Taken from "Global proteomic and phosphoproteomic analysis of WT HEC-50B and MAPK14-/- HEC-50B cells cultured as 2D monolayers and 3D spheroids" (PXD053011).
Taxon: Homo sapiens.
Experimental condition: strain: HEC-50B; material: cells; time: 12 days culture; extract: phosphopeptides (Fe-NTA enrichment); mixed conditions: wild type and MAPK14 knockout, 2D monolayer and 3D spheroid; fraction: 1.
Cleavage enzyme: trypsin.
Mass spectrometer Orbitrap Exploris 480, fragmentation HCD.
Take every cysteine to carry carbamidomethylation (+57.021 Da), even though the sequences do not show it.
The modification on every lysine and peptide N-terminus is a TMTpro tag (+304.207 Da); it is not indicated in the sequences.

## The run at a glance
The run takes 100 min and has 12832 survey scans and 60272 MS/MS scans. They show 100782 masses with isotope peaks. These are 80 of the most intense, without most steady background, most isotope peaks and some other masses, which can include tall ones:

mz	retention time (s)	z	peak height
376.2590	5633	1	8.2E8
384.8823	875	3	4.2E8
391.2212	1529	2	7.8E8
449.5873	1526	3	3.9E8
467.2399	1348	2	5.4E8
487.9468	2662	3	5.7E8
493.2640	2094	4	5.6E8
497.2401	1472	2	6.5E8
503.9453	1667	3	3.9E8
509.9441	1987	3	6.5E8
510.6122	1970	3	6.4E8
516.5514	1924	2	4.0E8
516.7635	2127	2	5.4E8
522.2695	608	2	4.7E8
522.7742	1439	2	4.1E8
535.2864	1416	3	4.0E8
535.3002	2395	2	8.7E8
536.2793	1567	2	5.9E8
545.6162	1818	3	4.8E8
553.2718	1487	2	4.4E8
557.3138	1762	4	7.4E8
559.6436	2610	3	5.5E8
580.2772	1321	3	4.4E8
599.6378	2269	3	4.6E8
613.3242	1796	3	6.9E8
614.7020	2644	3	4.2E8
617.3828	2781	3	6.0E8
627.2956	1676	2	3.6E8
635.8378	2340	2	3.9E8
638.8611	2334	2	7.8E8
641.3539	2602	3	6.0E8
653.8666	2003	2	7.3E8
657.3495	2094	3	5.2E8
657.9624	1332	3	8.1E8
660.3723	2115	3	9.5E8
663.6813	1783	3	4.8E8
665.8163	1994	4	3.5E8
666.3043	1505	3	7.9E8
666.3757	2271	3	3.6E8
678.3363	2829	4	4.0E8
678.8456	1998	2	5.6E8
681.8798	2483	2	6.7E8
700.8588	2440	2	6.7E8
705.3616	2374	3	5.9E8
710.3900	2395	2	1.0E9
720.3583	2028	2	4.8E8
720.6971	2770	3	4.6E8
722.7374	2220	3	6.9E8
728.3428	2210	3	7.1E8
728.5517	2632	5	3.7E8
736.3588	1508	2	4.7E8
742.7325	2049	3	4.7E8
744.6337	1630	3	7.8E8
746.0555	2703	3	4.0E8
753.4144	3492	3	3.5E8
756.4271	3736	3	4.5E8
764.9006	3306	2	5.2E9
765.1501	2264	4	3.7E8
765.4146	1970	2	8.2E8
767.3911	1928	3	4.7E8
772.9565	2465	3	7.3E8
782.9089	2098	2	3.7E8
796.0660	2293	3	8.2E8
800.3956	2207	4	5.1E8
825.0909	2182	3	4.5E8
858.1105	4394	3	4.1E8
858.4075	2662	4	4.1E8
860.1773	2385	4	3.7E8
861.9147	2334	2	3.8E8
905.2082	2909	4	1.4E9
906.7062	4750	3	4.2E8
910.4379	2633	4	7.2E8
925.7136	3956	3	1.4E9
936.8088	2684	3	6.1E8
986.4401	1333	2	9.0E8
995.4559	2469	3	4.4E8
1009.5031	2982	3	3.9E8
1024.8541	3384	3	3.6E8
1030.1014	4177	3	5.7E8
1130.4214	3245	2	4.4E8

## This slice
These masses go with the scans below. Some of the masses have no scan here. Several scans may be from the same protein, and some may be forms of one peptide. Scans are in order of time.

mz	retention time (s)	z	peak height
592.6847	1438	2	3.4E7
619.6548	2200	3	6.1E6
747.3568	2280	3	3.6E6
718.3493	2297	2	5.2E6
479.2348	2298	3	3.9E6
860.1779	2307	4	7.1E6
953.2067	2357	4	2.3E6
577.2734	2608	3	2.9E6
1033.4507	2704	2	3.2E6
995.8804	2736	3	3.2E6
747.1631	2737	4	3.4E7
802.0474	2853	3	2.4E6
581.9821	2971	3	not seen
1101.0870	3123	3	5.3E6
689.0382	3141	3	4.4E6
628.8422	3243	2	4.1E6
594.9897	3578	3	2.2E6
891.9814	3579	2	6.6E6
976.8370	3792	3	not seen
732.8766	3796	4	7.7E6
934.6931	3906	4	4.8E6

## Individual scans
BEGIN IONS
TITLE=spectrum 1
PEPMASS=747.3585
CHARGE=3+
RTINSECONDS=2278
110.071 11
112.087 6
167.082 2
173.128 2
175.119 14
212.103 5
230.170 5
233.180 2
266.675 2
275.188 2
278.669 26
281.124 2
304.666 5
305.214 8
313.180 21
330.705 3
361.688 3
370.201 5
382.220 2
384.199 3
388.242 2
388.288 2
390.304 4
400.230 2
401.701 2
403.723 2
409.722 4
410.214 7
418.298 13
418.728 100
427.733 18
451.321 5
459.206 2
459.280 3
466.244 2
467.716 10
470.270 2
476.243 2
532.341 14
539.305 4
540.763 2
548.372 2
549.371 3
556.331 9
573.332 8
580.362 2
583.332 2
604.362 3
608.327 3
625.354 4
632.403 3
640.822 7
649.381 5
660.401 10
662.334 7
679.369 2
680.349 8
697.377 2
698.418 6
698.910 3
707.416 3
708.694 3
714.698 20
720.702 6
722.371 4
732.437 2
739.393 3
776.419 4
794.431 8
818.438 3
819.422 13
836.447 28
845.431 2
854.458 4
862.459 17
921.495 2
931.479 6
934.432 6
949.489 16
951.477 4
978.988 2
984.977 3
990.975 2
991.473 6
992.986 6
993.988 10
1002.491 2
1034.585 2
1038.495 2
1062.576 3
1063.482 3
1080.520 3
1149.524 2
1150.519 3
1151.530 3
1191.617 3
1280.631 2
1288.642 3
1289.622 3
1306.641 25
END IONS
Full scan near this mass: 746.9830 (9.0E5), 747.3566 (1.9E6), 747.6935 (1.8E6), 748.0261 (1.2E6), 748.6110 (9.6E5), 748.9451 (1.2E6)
Best hit: LNQSDSIEDPNS[Phospho]PAGRR
Conf.: high, 99%
Source protein: Protein Hook homolog 3 (HOOK3, Q86VS8)
Peak identities:
y8-98^2+: 418.728
y8-98: 836.447
y5^2+: 278.669
b9: 1306.641
y6-98^2+: 313.180
prec-98^3+: 714.698
b5: 862.459
b6: 949.489
y1: 175.119
b2: 532.341
b1: 418.298
y8^2+: 467.716
b3: 660.401
y5: 556.331
cleaved tag: 305.214
y12-98^2+: 640.822
b6-18: 931.479
y8: 934.432
immonium R-17: 112.087
int(PN): 212.103
y7-98^2+: 370.201
y6-98: 625.354
a1: 390.304
y5-17: 539.305
y9-98: 951.477
b8: 1191.617
a3: 632.403
y4: 459.280
b9-18: 1288.642
b7: 1062.576
y7-98: 739.393
b9-17: 1289.622
y10-98: 1080.520
y9-98^2+: 476.243
int(PAGR): 382.220
a7: 1034.585
y10-98^2+: 540.763
b5-17: 845.431
y8-17^2+: 459.206
a6: 921.495
y3: 388.242
y12-98: 1280.631

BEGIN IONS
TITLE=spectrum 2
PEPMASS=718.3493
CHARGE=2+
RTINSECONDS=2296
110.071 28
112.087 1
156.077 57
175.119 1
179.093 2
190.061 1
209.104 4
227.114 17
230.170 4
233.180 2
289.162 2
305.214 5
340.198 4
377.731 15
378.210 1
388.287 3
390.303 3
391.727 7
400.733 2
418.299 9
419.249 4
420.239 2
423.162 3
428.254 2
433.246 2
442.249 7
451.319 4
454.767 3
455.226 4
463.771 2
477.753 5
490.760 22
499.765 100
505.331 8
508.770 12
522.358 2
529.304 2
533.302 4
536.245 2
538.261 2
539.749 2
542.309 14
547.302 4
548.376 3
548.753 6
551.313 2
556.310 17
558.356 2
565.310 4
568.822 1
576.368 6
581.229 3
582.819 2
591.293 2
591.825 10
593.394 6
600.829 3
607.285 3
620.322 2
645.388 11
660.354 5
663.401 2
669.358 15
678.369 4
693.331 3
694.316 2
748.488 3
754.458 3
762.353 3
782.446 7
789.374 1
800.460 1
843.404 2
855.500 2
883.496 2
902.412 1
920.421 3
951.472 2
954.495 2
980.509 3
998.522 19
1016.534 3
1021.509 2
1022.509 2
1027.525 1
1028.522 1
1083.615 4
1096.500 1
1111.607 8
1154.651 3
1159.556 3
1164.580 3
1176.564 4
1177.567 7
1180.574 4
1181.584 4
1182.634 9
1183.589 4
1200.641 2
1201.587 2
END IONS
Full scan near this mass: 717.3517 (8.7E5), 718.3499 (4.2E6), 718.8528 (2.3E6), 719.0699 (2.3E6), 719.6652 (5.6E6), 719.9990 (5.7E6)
Best hit: LSASHT[Phospho]DLAH
Conf.: fairly high, 85%
Alternatives: LSAS[Phospho]HTDLAH (very low, 10%)
The site of the modification is ambiguous.
Source protein: Isoform J of Kinesin light chain 1 (KLC1, Q07866-4) (or a close relative)
Peak identities for the first candidate:
b7-98^2+: 499.765
y1: 156.077
immonium H: 110.071
b7-98: 998.522
y2: 227.114
b8-98^2+: 556.310
prec-98^2+: 669.358
b4-18: 645.388
b9-98^2+: 591.825
b9-98: 1182.634
b1: 418.299
b8-98: 1111.607
b2: 505.331
b6-98^2+: 442.249
b5-18^2+: 391.727
b5-18: 782.446
b3: 576.368
b7^2+: 548.753
cleaved tag: 305.214
y3: 340.198
y2-18: 209.104
y4: 455.226
y9-98: 920.421
a1: 390.303
a3: 548.376
y7-98: 762.353
y5-98: 538.261
b4: 663.401
b5^2+: 400.733
b6-98: 883.496
b3-18: 558.356
b7-18^2+: 539.749
b7: 1096.500
b5: 800.460

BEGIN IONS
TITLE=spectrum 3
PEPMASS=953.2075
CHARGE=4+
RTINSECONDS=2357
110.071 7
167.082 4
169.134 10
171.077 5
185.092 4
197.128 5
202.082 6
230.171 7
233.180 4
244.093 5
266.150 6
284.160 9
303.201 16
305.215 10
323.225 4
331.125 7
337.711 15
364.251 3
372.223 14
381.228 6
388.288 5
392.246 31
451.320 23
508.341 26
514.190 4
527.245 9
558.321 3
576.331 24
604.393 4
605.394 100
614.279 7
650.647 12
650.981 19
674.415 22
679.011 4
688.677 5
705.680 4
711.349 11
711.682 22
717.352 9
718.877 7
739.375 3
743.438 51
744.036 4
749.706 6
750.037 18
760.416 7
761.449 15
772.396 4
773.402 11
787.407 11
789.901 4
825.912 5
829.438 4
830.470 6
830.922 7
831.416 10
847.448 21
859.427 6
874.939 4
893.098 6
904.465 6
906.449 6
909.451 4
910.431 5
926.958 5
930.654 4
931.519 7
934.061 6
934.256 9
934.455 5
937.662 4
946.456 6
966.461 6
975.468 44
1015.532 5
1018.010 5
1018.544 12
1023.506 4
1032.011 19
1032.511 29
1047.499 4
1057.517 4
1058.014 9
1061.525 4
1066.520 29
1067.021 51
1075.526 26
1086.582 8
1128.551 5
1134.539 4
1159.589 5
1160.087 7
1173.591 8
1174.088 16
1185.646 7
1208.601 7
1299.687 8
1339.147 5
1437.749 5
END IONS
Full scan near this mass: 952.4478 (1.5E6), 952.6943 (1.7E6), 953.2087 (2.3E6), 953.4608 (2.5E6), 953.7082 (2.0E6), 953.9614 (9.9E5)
Best hit: SPSPSSPAAVNHHSSSDISPVSNESTSSS[Phospho]PGK
Conf.: high, 99%
Source protein: Peroxisomal membrane protein PEX14 (PEX14, O75381)
Peak identities:
y3: 605.394
b19-17^2+: 1067.021
b17^2+: 975.468
b1: 392.246
b18^2+ isotope: 1032.511
b19-18^2+: 1066.520
y2: 508.341
b19^2+: 1075.526
b3: 576.331
y1: 451.320
y4-98: 674.415
b6: 847.448
b17^3+ isotope: 650.981
b18^2+: 1032.011
y3^2+: 303.201
b21^2+ isotope: 1174.088
y5-98: 761.449
y4-98^2+: 337.711
b17^3+: 650.647
b13^2+: 787.407
cleaved tag: 305.215
int(PV-28): 169.134
b19^3+: 717.352
int(PVSNE): 527.245
int(SPV): 284.160
b21^2+: 1173.591
b11: 1299.687
b9: 1086.582
immonium H: 110.071
b12^2+: 718.877
b10: 1185.646
b14^2+: 830.922
int(PVSNES): 614.279
b5: 760.416
int(SNE): 331.125
y6: 946.456
y5-98^2+: 381.228
y5: 859.427
b17-18^2+: 966.461
int(SN): 202.082
b20^3+: 749.706
int(SPV-18): 266.150
int(PV): 197.128
b8: 1015.532
int(NE): 244.093
b6-18: 829.438
b18-17^2+: 1023.506
y4: 772.396
int(PS-18): 167.082
int(PS): 185.092
y7: 1047.499
y8: 1134.539
a1: 364.251
b3-18: 558.321

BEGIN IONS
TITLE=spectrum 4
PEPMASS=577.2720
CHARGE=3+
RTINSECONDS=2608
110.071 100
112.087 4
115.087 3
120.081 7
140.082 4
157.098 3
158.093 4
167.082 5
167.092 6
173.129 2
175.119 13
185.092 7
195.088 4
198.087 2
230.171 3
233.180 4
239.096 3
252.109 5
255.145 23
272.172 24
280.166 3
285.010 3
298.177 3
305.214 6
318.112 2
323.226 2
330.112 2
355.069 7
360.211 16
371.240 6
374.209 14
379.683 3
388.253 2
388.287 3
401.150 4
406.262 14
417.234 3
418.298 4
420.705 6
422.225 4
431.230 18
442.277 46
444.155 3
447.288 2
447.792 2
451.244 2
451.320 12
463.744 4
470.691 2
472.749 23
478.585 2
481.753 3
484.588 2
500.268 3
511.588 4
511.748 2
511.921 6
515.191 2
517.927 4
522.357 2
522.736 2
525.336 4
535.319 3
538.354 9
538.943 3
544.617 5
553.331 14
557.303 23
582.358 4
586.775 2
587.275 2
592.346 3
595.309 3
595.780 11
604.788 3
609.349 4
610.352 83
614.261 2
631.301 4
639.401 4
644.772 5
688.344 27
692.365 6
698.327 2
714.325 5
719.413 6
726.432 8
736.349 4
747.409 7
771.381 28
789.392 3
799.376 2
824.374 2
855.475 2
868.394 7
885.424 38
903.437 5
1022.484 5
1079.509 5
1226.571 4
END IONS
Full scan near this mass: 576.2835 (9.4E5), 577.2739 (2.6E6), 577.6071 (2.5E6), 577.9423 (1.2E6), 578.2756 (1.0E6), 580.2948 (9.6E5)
Best hit: TFGHNT[Phospho]MDAVPR
Conf.: high, 99%
Source protein: Solute carrier family 12 member 2 (SLC12A2, P55011)
Peak identities:
immonium H: 110.071
b3: 610.352
y4: 442.277
y8-98: 885.424
y7-98: 771.381
y6: 688.344
y2: 272.172
y2-17: 255.145
b6-98^2+: 472.749
y5: 557.303
b5^2+: 431.230
b2: 553.331
b4^2+: 374.209
b1: 406.262
y1: 175.119
b8-98^2+: 595.780
b4: 747.409
immonium F: 120.081
a4: 719.413
y3: 371.240
int(GH-28): 167.092
cleaved tag: 305.214
prec-98^3+: 544.617
int(HN): 252.109
b8^2+: 644.772
y10-98: 1079.509
y9-98: 1022.484
y11-98: 1226.571
y1-17: 158.093
int(GH): 195.088
immonium R-17: 112.087
a2: 525.336
b9-98^2+: 631.301
b5-18^2+: 422.225
a3: 582.358
b2-18: 535.319
b3-18: 592.346
int(MDA): 318.112
y9-98^2+: 511.748

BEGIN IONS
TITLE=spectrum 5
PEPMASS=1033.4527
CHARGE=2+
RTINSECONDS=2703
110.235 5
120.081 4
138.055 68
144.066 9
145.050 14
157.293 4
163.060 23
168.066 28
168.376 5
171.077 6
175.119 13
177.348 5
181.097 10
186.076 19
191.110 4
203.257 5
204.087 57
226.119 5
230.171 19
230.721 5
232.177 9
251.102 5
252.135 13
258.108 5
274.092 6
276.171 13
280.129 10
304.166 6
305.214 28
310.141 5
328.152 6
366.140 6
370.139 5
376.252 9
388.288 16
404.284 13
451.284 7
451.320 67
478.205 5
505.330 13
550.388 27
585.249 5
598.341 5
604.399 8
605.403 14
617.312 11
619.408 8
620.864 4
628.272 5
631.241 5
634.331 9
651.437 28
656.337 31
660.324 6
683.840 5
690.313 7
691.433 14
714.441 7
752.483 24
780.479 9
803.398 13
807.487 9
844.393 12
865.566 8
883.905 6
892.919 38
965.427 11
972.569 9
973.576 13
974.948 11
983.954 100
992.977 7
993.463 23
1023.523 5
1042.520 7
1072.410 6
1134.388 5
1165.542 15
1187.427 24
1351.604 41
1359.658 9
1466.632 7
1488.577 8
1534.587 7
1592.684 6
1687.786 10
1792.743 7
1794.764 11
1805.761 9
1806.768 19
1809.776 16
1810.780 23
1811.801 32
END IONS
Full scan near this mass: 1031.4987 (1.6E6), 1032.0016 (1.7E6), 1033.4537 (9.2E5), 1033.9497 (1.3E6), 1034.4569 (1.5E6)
Best hit: AGS[Phospho]DGESIGNCPFSQR
Conf.: fairly high, 90%
Source protein: Chloride intracellular channel protein 4 (CLIC4, Q9Y696)
Peak identities:
y12: 1351.604
cleaved tag: 305.214
y10: 1165.542
y1: 175.119
y8: 965.427
y5: 634.331
b1: 376.252
y13: 1466.632
y15-98: 1592.684
immonium F: 120.081

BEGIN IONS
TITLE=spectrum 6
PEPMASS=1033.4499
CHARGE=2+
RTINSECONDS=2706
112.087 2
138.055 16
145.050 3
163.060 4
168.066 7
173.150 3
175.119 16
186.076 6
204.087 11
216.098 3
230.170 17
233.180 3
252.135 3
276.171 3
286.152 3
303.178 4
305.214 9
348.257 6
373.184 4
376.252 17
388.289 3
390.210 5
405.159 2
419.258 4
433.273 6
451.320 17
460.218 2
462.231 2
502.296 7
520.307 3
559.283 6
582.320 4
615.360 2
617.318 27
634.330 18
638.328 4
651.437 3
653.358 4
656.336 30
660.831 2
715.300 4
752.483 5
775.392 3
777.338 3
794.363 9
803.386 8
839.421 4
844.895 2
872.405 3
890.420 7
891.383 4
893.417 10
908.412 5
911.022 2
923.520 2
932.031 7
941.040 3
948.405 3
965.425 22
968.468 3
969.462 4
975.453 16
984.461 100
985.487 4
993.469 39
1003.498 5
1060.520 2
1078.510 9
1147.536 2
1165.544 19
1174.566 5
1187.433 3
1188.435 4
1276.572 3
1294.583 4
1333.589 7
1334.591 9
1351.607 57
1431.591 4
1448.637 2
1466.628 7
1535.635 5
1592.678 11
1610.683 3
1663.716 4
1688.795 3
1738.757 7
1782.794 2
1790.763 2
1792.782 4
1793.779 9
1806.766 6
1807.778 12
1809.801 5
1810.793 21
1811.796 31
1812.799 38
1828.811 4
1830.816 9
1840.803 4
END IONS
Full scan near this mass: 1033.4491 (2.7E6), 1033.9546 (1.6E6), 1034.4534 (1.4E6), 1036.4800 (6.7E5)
The same precursor as scan 5 and at about the same time. The peaks in common include that scan's b1, y1, y5, y8, y10, y12 and y13.
Best hit: AGS[Phospho]DGESIGNCPFSQR
Conf.: high, 99%
Source protein: Chloride intracellular channel protein 4 (CLIC4, Q9Y696)
Peak identities:
prec-98^2+: 984.461
y12: 1351.607
b4-98: 617.318
y8: 965.425
y10: 1165.544
y5: 634.330
b1: 376.252
y1: 175.119
y15-98: 1592.678
b11-98: 1334.591
cleaved tag: 305.214
y9: 1078.510
y6: 794.363
b6-98: 803.386
b3-98: 502.296
y13: 1466.628
b7-98: 890.420
y12-18: 1333.589
a1: 348.257
b2: 433.273
b10-98: 1174.566
y7: 908.412
b8-98: 1003.498
y3: 390.210
y3-17: 373.184
y2: 303.178
b4: 715.300
y11: 1294.583
y7-17: 891.383
y6-17: 777.338
int(SQ): 216.098
y2-17: 286.152
y11-18: 1276.572
y8-17: 948.405
y10-18: 1147.536
immonium R-17: 112.087
b9-98: 1060.520
int(CPF): 405.159
int(PFSQ): 460.218

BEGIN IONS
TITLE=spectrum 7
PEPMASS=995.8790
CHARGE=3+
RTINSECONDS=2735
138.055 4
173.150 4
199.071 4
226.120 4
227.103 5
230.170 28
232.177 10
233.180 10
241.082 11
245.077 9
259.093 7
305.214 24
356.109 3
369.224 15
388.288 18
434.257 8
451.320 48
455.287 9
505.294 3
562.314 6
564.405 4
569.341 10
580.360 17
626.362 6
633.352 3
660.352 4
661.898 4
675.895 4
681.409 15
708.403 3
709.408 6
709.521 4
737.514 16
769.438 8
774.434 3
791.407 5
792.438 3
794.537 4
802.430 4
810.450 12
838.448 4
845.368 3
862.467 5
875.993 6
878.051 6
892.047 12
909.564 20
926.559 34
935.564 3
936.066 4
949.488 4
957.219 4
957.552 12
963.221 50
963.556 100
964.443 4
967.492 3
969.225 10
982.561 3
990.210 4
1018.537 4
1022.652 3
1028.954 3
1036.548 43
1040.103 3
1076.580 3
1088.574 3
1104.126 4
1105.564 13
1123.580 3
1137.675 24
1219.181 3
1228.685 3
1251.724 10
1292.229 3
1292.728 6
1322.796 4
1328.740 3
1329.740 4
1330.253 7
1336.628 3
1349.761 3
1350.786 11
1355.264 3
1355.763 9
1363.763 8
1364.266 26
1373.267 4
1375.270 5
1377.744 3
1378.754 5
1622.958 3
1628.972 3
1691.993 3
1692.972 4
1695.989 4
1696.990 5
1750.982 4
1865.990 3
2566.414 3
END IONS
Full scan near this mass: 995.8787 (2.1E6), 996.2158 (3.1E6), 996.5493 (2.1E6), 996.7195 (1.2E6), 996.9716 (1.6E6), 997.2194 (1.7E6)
Best hit: KGDIDNVKS[Phospho]PEETEK
Conf.: high, 99%
Source protein: Nucleosome-remodeling factor subunit BPTF (BPTF, Q12830)
Peak identities:
prec-98^3+ isotope: 963.556
prec-98^3+: 963.221
y1: 451.320
y6: 1036.548
b9-98^2+: 926.559
cleaved tag: 305.214
b5: 1137.675
b3: 909.564
y2: 580.360
b1: 737.514
y3: 681.409
y7-98: 1105.564
b8^2+: 892.047
y4: 810.450
int(EE-18): 241.082
b7: 1350.786
b6: 1251.724
b5^2+: 569.341
b3^2+: 455.287
y8-98^2+: 769.438
int(EE): 259.093
y10-98^2+: 875.993
b6^2+: 626.362
int(PE): 227.103
b12-98^2+: 1104.126
a1: 709.521
b7^2+: 675.895
a7: 1322.796
prec-17^3+: 990.210
y6-18: 1018.537
y10-98: 1750.982
b2: 794.537
y4-18: 792.438
b4: 1022.652
b14-98^2+: 1219.181

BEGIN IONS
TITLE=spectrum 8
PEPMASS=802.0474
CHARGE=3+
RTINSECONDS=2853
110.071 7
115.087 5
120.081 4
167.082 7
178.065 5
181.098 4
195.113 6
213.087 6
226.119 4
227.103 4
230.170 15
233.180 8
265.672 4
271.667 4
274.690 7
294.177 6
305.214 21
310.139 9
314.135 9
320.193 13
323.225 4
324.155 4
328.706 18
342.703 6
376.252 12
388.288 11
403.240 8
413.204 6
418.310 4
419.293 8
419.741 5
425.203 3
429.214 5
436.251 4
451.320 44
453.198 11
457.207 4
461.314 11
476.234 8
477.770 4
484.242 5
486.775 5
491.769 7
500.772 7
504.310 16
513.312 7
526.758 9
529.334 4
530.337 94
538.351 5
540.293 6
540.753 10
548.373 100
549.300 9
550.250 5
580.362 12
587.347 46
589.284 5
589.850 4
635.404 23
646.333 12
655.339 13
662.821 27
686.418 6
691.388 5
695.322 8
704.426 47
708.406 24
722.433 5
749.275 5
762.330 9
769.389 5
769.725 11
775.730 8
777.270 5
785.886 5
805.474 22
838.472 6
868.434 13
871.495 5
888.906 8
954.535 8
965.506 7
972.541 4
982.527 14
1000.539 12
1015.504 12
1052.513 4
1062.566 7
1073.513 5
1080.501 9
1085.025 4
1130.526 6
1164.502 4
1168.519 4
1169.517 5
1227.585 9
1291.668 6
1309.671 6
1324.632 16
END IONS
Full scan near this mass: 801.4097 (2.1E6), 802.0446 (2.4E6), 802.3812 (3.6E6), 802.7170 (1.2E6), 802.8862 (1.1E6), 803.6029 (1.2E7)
Best hit: RS[Phospho]PPEEPPDFCCPK
Conf.: high, 99%
Source protein: NF-kappa-B essential modulator (IKBKG, Q9Y6K9)
Peak identities:
y2: 548.373
b2-98: 530.337
y1: 451.320
y8^2+: 662.821
y3: 708.406
cleaved tag: 305.214
y8: 1324.632
b6-98: 982.527
y4: 868.434
y5: 1015.504
b9-98^2+: 646.333
int(PPEE): 453.198
b1: 461.314
prec-98^3+ isotope: 769.725
b6^2+: 540.753
b6: 1080.501
y7: 1227.585
int(PPD): 310.139
b5^2+: 476.234
y12^2+: 888.906
b9^2+: 695.322
y2^2+: 274.690
b6-98^2+: 491.769
y6: 1130.526
b7-98^2+: 540.293
b9-98: 1291.668
int(PP): 195.113
int(PD): 213.087
prec-98^3+: 769.389
b7^2+: 589.284
int(PPDFCC): 777.270
int(PPEEP): 550.250
int(PPDF): 457.207
int(PPE): 324.155
a6: 1052.513
immonium F: 120.081
b2-98^2+: 265.672
int(PE): 227.103

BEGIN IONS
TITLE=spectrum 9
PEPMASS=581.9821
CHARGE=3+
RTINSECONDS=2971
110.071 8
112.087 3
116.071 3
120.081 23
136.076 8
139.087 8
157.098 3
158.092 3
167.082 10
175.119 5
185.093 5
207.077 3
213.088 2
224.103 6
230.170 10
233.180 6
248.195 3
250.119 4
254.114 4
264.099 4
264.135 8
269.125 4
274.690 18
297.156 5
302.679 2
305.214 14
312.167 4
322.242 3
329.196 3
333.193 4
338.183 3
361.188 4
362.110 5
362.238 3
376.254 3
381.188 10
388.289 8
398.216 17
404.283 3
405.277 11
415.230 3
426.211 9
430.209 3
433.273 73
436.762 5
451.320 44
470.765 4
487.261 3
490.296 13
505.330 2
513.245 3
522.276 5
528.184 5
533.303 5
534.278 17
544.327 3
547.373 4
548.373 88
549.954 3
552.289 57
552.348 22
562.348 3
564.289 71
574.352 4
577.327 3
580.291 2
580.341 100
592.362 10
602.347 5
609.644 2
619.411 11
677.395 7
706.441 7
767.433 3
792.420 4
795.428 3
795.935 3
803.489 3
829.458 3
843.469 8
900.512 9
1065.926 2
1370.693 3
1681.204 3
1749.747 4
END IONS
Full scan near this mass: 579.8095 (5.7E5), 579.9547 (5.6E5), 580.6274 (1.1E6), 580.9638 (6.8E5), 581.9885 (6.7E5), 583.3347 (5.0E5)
Best hit: QFPPS[Phospho]PSAPK
Conf.: high, 99%
Source protein: Peroxisomal membrane protein PEX14 (PEX14, O75381)
Peak identities:
b2: 580.341
y2: 548.373
b1: 433.273
y1: 451.320
immonium F: 120.081
a2: 552.348
y2^2+: 274.690
y7^2+: 534.278
cleaved tag: 305.214
y3: 619.411
a1: 405.277
int(PS-18): 167.082
b5-98: 843.469
y4: 706.441
b3: 677.395
y6-98^2+: 436.762
int(PPS[Phospho]): 362.110
int(PS): 185.093
y5: 803.489
int(PS-28): 157.098

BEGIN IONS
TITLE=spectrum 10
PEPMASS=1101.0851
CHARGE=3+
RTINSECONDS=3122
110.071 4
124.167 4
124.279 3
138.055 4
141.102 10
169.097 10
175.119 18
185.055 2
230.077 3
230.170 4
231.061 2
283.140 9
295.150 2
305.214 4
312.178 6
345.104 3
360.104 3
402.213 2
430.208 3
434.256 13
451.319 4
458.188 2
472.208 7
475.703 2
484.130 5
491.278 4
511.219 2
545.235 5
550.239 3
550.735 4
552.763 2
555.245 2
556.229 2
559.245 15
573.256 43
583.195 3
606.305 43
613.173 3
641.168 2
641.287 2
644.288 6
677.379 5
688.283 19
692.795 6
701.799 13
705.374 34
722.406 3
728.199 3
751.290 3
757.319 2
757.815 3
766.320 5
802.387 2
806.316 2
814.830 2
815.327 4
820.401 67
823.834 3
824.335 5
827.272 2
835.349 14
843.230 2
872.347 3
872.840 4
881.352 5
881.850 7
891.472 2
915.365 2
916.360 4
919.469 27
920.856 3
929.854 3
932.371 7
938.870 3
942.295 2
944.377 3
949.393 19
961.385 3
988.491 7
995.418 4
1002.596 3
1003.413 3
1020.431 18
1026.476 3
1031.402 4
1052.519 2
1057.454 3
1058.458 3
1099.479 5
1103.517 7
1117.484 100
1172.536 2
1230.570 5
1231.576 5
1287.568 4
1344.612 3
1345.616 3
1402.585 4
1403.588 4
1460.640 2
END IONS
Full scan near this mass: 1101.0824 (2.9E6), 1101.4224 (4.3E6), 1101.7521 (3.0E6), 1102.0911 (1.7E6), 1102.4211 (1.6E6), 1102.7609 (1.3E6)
Best hit: EGDVDVS[Phospho]DS[Phospho]DDEDDNLPANFDTCHR
Conf.: high, 99%
Source protein: RNA polymerase I-specific transcription initiation factor RRN3 (RRN3, Q9NYV6)
Peak identities:
y9: 1117.484
b5: 820.401
b3: 606.305
y4: 573.256
b4: 705.374
b6: 919.469
y5: 688.283
y7: 949.393
y8: 1020.431
y1: 175.119
y9^2+: 559.245
y6: 835.349
b1: 434.256
int(PA): 169.097
int(PA-28): 141.102
int(PAN): 283.140
y3: 472.208
b8-98: 1103.517
b7-98: 988.491
y7-17: 932.371
y2: 312.178
y10 isotope: 1231.576
y10: 1230.570
y9-18: 1099.479
a4: 677.379
int(PANFD): 545.235
b2: 491.278
cleaved tag: 305.214
y9-17^2+: 550.735
immonium H: 110.071
int(DDN): 345.104
int(DN): 230.077
y11 isotope: 1345.616
y11: 1344.612
int(DDE): 360.104
int(PANF): 430.208
y9-18^2+: 550.239
y8-17: 1003.413
a6: 891.472
int(DDNL): 458.188
y4-17: 556.229
int(DD): 231.061
y2-17: 295.150
y4-18: 555.245
b5-18: 802.387

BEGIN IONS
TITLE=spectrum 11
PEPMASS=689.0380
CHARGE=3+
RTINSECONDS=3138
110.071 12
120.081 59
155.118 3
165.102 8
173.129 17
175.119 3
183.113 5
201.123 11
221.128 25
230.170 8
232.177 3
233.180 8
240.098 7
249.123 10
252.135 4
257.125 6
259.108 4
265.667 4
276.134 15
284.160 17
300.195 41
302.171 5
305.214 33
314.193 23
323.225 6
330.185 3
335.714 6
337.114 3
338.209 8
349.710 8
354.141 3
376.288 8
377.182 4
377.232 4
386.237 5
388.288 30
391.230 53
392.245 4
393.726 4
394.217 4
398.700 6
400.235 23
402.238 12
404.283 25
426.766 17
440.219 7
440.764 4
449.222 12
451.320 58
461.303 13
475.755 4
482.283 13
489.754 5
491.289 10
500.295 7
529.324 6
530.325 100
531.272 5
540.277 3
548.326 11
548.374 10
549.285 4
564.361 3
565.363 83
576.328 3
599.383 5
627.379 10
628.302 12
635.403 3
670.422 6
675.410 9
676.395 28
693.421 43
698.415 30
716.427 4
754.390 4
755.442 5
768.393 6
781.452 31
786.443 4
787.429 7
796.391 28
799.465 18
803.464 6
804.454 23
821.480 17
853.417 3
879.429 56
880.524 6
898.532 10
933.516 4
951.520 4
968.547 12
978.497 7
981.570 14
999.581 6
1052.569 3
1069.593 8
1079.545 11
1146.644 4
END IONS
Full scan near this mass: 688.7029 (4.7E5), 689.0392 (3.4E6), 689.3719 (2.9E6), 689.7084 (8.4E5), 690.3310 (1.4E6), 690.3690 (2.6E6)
Best hit: VGS[Phospho]PATVTFQQNK
Conf.: high, 99%
Source protein: Nucleosome-remodeling factor subunit BPTF (BPTF, Q12830)
Peak identities:
b3-98: 530.325
y2: 565.363
immonium F: 120.081
y1: 451.320
b6-18: 879.429
y3: 693.421
cleaved tag: 305.214
b5-98: 698.415
y3-17: 676.395
b5: 796.391
int(TF-28): 221.128
b1: 404.283
y4-17: 804.454
b6-98: 799.465
y4: 821.480
int(TV-28): 173.129
int(TVT-18): 284.160
int(FQ): 276.134
b2: 461.303
b3: 628.302
y5: 968.547
int(TV): 201.123
b8-18: 1079.545
int(TF): 249.123
b4-98: 627.379
b7-98: 898.532
y3-18: 675.410
y6: 1069.593
a1: 376.288
b7-18: 978.497
a5: 768.393
b8-98: 999.581
int(QQ): 257.125
y4-18: 803.464
int(TVT): 302.171
int(TV-18): 183.113
int(TFQ): 377.182
y5-17: 951.520
b9-98: 1146.644
y6-17: 1052.569
y7-17^2+: 576.328

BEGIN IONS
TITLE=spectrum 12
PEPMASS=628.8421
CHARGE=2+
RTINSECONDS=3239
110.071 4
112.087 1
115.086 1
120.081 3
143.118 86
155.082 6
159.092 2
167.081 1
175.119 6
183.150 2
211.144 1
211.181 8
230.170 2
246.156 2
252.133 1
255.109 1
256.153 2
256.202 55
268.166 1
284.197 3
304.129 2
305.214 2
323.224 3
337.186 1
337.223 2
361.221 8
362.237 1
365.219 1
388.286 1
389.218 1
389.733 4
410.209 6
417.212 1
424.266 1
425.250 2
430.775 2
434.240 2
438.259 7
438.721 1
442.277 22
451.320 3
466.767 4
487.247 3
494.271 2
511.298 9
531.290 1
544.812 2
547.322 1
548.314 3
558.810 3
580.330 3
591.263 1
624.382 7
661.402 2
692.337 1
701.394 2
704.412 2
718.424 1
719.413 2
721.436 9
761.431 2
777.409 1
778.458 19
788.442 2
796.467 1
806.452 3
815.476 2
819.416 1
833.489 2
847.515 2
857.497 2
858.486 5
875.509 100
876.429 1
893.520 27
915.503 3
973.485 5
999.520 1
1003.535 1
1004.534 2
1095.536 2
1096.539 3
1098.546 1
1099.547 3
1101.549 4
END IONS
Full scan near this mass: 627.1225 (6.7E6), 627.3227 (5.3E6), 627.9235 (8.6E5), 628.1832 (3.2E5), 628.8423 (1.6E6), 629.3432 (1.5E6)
Best hit: VMS[Phospho]LPVAR
Conf.: medium, 65%
Source protein: Solute carrier family 12 member 2 (SLC12A2, P55011), if the peptide is right
Peak identities:
y4: 442.277
y6-98: 624.382
y1: 175.119
cleaved tag: 305.214
y2: 246.156
y4-17: 425.250
immonium R-17: 112.087
y4-18: 424.266

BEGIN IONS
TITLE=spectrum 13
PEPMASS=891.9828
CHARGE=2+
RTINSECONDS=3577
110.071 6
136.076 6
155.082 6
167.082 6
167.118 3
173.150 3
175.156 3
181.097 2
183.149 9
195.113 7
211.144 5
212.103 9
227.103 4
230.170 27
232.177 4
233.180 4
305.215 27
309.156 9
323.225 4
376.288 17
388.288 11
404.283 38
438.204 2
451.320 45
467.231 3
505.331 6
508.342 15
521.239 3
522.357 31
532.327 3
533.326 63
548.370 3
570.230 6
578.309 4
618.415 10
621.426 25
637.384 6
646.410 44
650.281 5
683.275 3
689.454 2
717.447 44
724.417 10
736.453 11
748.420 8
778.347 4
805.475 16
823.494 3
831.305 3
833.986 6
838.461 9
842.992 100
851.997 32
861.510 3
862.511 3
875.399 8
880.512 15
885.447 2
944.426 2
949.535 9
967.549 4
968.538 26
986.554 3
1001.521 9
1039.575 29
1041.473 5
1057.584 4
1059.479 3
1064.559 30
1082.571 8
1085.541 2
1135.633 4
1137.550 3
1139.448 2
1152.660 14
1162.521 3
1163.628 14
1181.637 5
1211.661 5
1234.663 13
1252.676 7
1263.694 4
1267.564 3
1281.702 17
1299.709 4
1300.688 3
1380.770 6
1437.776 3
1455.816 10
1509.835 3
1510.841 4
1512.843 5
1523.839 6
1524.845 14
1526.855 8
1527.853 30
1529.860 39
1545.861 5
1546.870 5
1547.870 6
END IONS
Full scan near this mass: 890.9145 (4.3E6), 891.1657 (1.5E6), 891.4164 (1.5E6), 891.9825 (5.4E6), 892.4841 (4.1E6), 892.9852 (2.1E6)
Best hit: VEIAYS[Phospho]DVAK
Conf.: high, 99%
Source protein: Chloride intracellular channel protein 4 (CLIC4, Q9Y696)
Peak identities:
prec-98^2+: 842.992
b2: 533.326
y1: 451.320
b4: 717.447
b3: 646.410
b1: 404.283
y2: 522.357
b7-98: 1064.559
y7-98: 1039.575
cleaved tag: 305.215
y6-98: 968.538
y3: 621.426
a1: 376.288
y9-98: 1281.702
y5-98: 805.475
b5: 880.512
b8-98: 1163.628
y8-98: 1152.660
b9-98: 1234.663
y4: 736.453
a3: 618.415
b6-98: 949.535
immonium Y: 136.076
a2: 505.331
y7: 1137.550
a4: 689.454
y5-18: 885.447

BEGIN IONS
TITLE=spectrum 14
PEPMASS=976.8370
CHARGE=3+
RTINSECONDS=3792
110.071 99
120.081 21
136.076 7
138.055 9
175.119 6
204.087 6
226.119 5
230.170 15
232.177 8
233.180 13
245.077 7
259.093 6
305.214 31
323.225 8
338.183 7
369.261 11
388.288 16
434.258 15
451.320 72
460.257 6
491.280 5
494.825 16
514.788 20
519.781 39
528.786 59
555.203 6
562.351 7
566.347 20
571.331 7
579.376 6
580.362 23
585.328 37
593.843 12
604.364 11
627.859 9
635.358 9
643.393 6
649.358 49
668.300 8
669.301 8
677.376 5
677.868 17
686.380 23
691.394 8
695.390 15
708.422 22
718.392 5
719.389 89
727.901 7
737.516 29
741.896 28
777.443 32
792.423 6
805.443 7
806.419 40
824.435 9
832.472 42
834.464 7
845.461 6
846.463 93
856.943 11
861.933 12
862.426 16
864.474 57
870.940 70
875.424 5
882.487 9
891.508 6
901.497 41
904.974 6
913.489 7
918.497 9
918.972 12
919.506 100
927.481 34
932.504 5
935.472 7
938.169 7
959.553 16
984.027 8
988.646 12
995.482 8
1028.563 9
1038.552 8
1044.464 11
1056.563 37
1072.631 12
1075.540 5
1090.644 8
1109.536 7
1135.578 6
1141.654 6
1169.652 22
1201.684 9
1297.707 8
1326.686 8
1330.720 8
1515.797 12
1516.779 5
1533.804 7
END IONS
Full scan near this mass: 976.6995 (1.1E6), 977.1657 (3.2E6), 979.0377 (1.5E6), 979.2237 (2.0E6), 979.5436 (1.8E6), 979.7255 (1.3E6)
Best hit: EGLDISHLQGQEELLSS[Phospho]QEK
Conf.: high, 98%
Source protein: Solute carrier family 12 member 2 (SLC12A2, P55011)
Peak identities:
b6: 919.506
immonium H: 110.071
b4: 719.389
y1: 451.320
b13^2+: 870.940
b7^2+: 528.786
y5-98: 864.474
b9^2+: 649.358
b5: 832.472
b6-18: 901.497
b12^2+: 806.419
b7-18^2+: 519.781
b8^2+: 585.328
b7: 1056.563
b14^2+: 927.481
y4-98: 777.443
cleaved tag: 305.214
b11^2+: 741.896
y2: 580.362
b8: 1169.652
y3: 708.422
b10^2+: 677.868
b13-17^2+: 862.426
b1: 434.258
b14-17^2+: 918.972
b13-18^2+: 861.933
b3: 604.364
a7: 1028.563
b7-18: 1038.552
b15^2+: 984.027
y3-17: 691.394
b9: 1297.707
y7-98: 1090.644
y11-98: 1533.804
y2-18: 562.351
int(ISH): 338.183
int(EE): 259.093
a6: 891.508
a8: 1141.654
b2: 491.280
y4: 875.424
y6: 1075.540

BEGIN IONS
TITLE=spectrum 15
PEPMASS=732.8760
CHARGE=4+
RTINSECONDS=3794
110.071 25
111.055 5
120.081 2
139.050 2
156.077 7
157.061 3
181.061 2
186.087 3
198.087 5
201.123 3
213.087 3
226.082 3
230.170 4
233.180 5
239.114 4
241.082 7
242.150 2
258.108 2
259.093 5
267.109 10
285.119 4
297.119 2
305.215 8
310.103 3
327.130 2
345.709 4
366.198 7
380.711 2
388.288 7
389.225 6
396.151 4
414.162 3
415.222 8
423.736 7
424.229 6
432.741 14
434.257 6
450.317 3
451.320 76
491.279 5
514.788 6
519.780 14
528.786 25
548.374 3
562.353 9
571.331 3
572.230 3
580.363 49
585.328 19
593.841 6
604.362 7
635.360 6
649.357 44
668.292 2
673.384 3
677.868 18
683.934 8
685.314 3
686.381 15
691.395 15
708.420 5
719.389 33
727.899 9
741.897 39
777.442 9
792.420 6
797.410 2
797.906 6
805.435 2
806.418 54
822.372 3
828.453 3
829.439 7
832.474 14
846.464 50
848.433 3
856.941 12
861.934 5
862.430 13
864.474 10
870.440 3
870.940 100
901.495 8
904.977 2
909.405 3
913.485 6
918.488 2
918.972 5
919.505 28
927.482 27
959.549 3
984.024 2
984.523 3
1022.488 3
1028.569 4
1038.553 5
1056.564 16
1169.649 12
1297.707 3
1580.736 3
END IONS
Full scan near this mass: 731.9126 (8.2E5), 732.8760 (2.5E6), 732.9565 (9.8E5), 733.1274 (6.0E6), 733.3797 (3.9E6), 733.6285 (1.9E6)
The same neutral mass as scan 14, at another charge and at about the same time. Recurring here: scan 14's b11^2+, b12^2+, b13^2+, b14^2+, b15^2+, y1, y2 and y3.
Best hit: EGLDISHLQGQEELLSS[Phospho]QEK
Conf.: fairly high, 95%
Source protein: Solute carrier family 12 member 2 (SLC12A2, P55011)
Peak identities:
b13^2+: 870.940
y1: 451.320
b12^2+: 806.418
y2: 580.363
b9^2+: 649.357
b11^2+: 741.897
b4: 719.389
b6: 919.505
b14^2+: 927.482
immonium H: 110.071
b7^2+: 528.786
b8^2+: 585.328
b10^2+: 677.868
b7: 1056.564
y3-17: 691.395
b5: 832.474
y5-98^2+: 432.741
b7-18^2+: 519.780
b13-17^2+: 862.430
b8: 1169.649
y5-98: 864.474
y2-18: 562.353
y4-98: 777.442
b6-18: 901.495
cleaved tag: 305.215
b3: 604.362
int(EE-18): 241.082
b12-17^2+: 797.906
b1: 434.257
y4-98^2+: 389.225
b2: 491.279
b13-18^2+: 861.934
b14-17^2+: 918.972
b7-18: 1038.553
int(EE): 259.093
y3: 708.420
a7: 1028.569
y3-18^2+: 345.709
b9: 1297.707
b15^2+ isotope: 984.523
int(IS): 201.123
int(QG): 186.087
b15^2+: 984.024
int(LQ): 242.150
int(QE): 258.108
b12-18^2+: 797.410

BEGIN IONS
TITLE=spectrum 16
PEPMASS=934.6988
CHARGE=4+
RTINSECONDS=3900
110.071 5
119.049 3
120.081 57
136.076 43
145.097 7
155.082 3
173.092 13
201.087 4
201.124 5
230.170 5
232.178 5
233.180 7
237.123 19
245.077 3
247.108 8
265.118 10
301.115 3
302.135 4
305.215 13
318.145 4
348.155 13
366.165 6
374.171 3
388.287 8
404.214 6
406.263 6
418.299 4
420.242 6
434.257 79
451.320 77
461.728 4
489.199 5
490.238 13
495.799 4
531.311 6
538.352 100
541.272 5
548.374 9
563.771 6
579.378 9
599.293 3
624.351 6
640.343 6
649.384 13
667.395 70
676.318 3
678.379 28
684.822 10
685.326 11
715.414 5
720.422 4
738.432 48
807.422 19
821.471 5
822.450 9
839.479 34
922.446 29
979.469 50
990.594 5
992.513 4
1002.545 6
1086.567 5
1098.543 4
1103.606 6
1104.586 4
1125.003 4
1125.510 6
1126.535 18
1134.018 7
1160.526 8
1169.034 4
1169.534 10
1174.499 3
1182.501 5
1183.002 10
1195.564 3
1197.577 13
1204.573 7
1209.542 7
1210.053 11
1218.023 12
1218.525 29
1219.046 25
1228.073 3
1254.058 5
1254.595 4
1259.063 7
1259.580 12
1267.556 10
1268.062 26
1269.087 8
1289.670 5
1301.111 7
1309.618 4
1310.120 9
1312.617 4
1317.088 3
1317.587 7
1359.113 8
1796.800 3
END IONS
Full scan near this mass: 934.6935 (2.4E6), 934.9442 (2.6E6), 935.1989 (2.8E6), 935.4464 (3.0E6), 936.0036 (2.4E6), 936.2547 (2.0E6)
Best hit: EPFEDGFANGEEST[Phospho]PTRDAVVTYTAESK
Conf.: low, 50%
Alternatives: EPFEDGFANGEES[Phospho]TPTRDAVVTYTAESK (very low, 35%); EPFEDGFANGEESTPT[Phospho]RDAVVTYTAESK (very low, 10%)
The site of the modification is ambiguous.
Source protein: Solute carrier family 12 member 2 (SLC12A2, P55011)
Peak identities for the first candidate:
y2: 538.352
b1: 434.257
y1: 451.320
y3: 667.395
immonium F: 120.081
b6: 979.469
y4: 738.432
immonium Y: 136.076
y5: 839.479
b19^2+ isotope: 1218.525
b5: 922.446
b3: 678.379
b20^2+ isotope: 1268.062
int(TY-28): 237.123
b4: 807.422
b7: 1126.535
b8: 1197.577
int(TYT-18): 348.155
cleaved tag: 305.215
int(TA): 173.092
y3-18: 649.384
b19^2+: 1218.023
b19-98^2+ isotope: 1169.534
b20^2+: 1267.556
b18^2+ isotope: 1183.002
int(TY): 265.118
y12^2+: 822.450
b22-17^2+: 1359.113
int(TY-18): 247.108
b21^2+ isotope: 1317.587
y19-17^2+: 1204.573
int(TA-28): 145.097
int(PTRDAV): 640.343
a1: 406.263
y6: 1002.545
b2: 531.311
int(TYT): 366.165
y5^2+: 420.242
int(VT): 201.124
int(PFED): 489.199
y5-18: 821.471
int(PTRDA): 541.272
b18^2+: 1182.501
y7-17: 1086.567
y4-18: 720.422
a7: 1098.543
int(AE): 201.087
b19-98^2+: 1169.034
int(TAE): 302.135
int(NGE): 301.115
b21^2+: 1317.088
b14-98: 1796.800
int(ED): 245.077
int(TA-18): 155.082
int(PFE): 374.171

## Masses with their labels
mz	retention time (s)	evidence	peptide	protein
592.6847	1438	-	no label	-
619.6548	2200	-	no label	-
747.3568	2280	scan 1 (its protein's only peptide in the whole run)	LNQSDSIEDPNS[Phospho]PAGRR	HOOK3 (rests on one peptide)
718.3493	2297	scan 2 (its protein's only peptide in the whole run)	LSASHT[Phospho]DLAH (site uncertain)	KLC1 (or a close relative) (rests on one peptide)
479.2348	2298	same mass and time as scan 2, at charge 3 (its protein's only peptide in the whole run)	LSASHT[Phospho]DLAH (site uncertain)	KLC1 (or a close relative) (rests on one peptide)
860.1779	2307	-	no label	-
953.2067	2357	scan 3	SPSPSSPAAVNHHSSSDISPVSNESTSSS[Phospho]PGK	PEX14
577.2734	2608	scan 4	TFGHNT[Phospho]MDAVPR	SLC12A2
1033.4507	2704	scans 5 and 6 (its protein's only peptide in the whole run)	AGS[Phospho]DGESIGNCPFSQR	CLIC4 (rests on one peptide)
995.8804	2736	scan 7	KGDIDNVKS[Phospho]PEETEK	BPTF
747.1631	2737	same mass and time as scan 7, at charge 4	KGDIDNVKS[Phospho]PEETEK	BPTF
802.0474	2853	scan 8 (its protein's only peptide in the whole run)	RS[Phospho]PPEEPPDFCCPK	IKBKG (rests on one peptide)
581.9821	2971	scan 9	QFPPS[Phospho]PSAPK	PEX14
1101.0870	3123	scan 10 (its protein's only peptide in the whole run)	EGDVDVS[Phospho]DS[Phospho]DDEDDNLPANFDTCHR	RRN3 (rests on one peptide)
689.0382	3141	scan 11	VGS[Phospho]PATVTFQQNK	BPTF
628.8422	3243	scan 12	VMS[Phospho]LPVAR (uncertain)	SLC12A2, if the peptide is right
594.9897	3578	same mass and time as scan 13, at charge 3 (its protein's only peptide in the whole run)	VEIAYS[Phospho]DVAK	CLIC4 (rests on one peptide)
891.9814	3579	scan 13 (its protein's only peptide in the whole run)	VEIAYS[Phospho]DVAK	CLIC4 (rests on one peptide)
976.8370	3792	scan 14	EGLDISHLQGQEELLSS[Phospho]QEK	SLC12A2
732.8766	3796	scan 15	EGLDISHLQGQEELLSS[Phospho]QEK	SLC12A2
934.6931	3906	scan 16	EPFEDGFANGEEST[Phospho]PTRDAVVTYTAESK (site uncertain)	SLC12A2

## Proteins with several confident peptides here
- Scans 3 and 9: 2 peptides of Peroxisomal membrane protein PEX14 (PEX14, O75381). These scans cover residues 228-237 and 247-278 of its 377 residues.
- Scans 4, 14, 15 and 16: 3 peptides of Solute carrier family 12 member 2 (SLC12A2, P55011). These scans cover residues 212-223, 253-280 and 924-943 of its 1212 residues. Scan 12 may belong here too.
- Scans 5, 6 and 13: 2 peptides of Chloride intracellular channel protein 4 (CLIC4, Q9Y696). These scans cover residues 25-40 and 240-249 of its 253 residues.
- Scans 7 and 11: 2 peptides of Nucleosome-remodeling factor subunit BPTF (BPTF, Q12830). These scans cover residues 564-578 and 2096-2108 of its 3046 residues.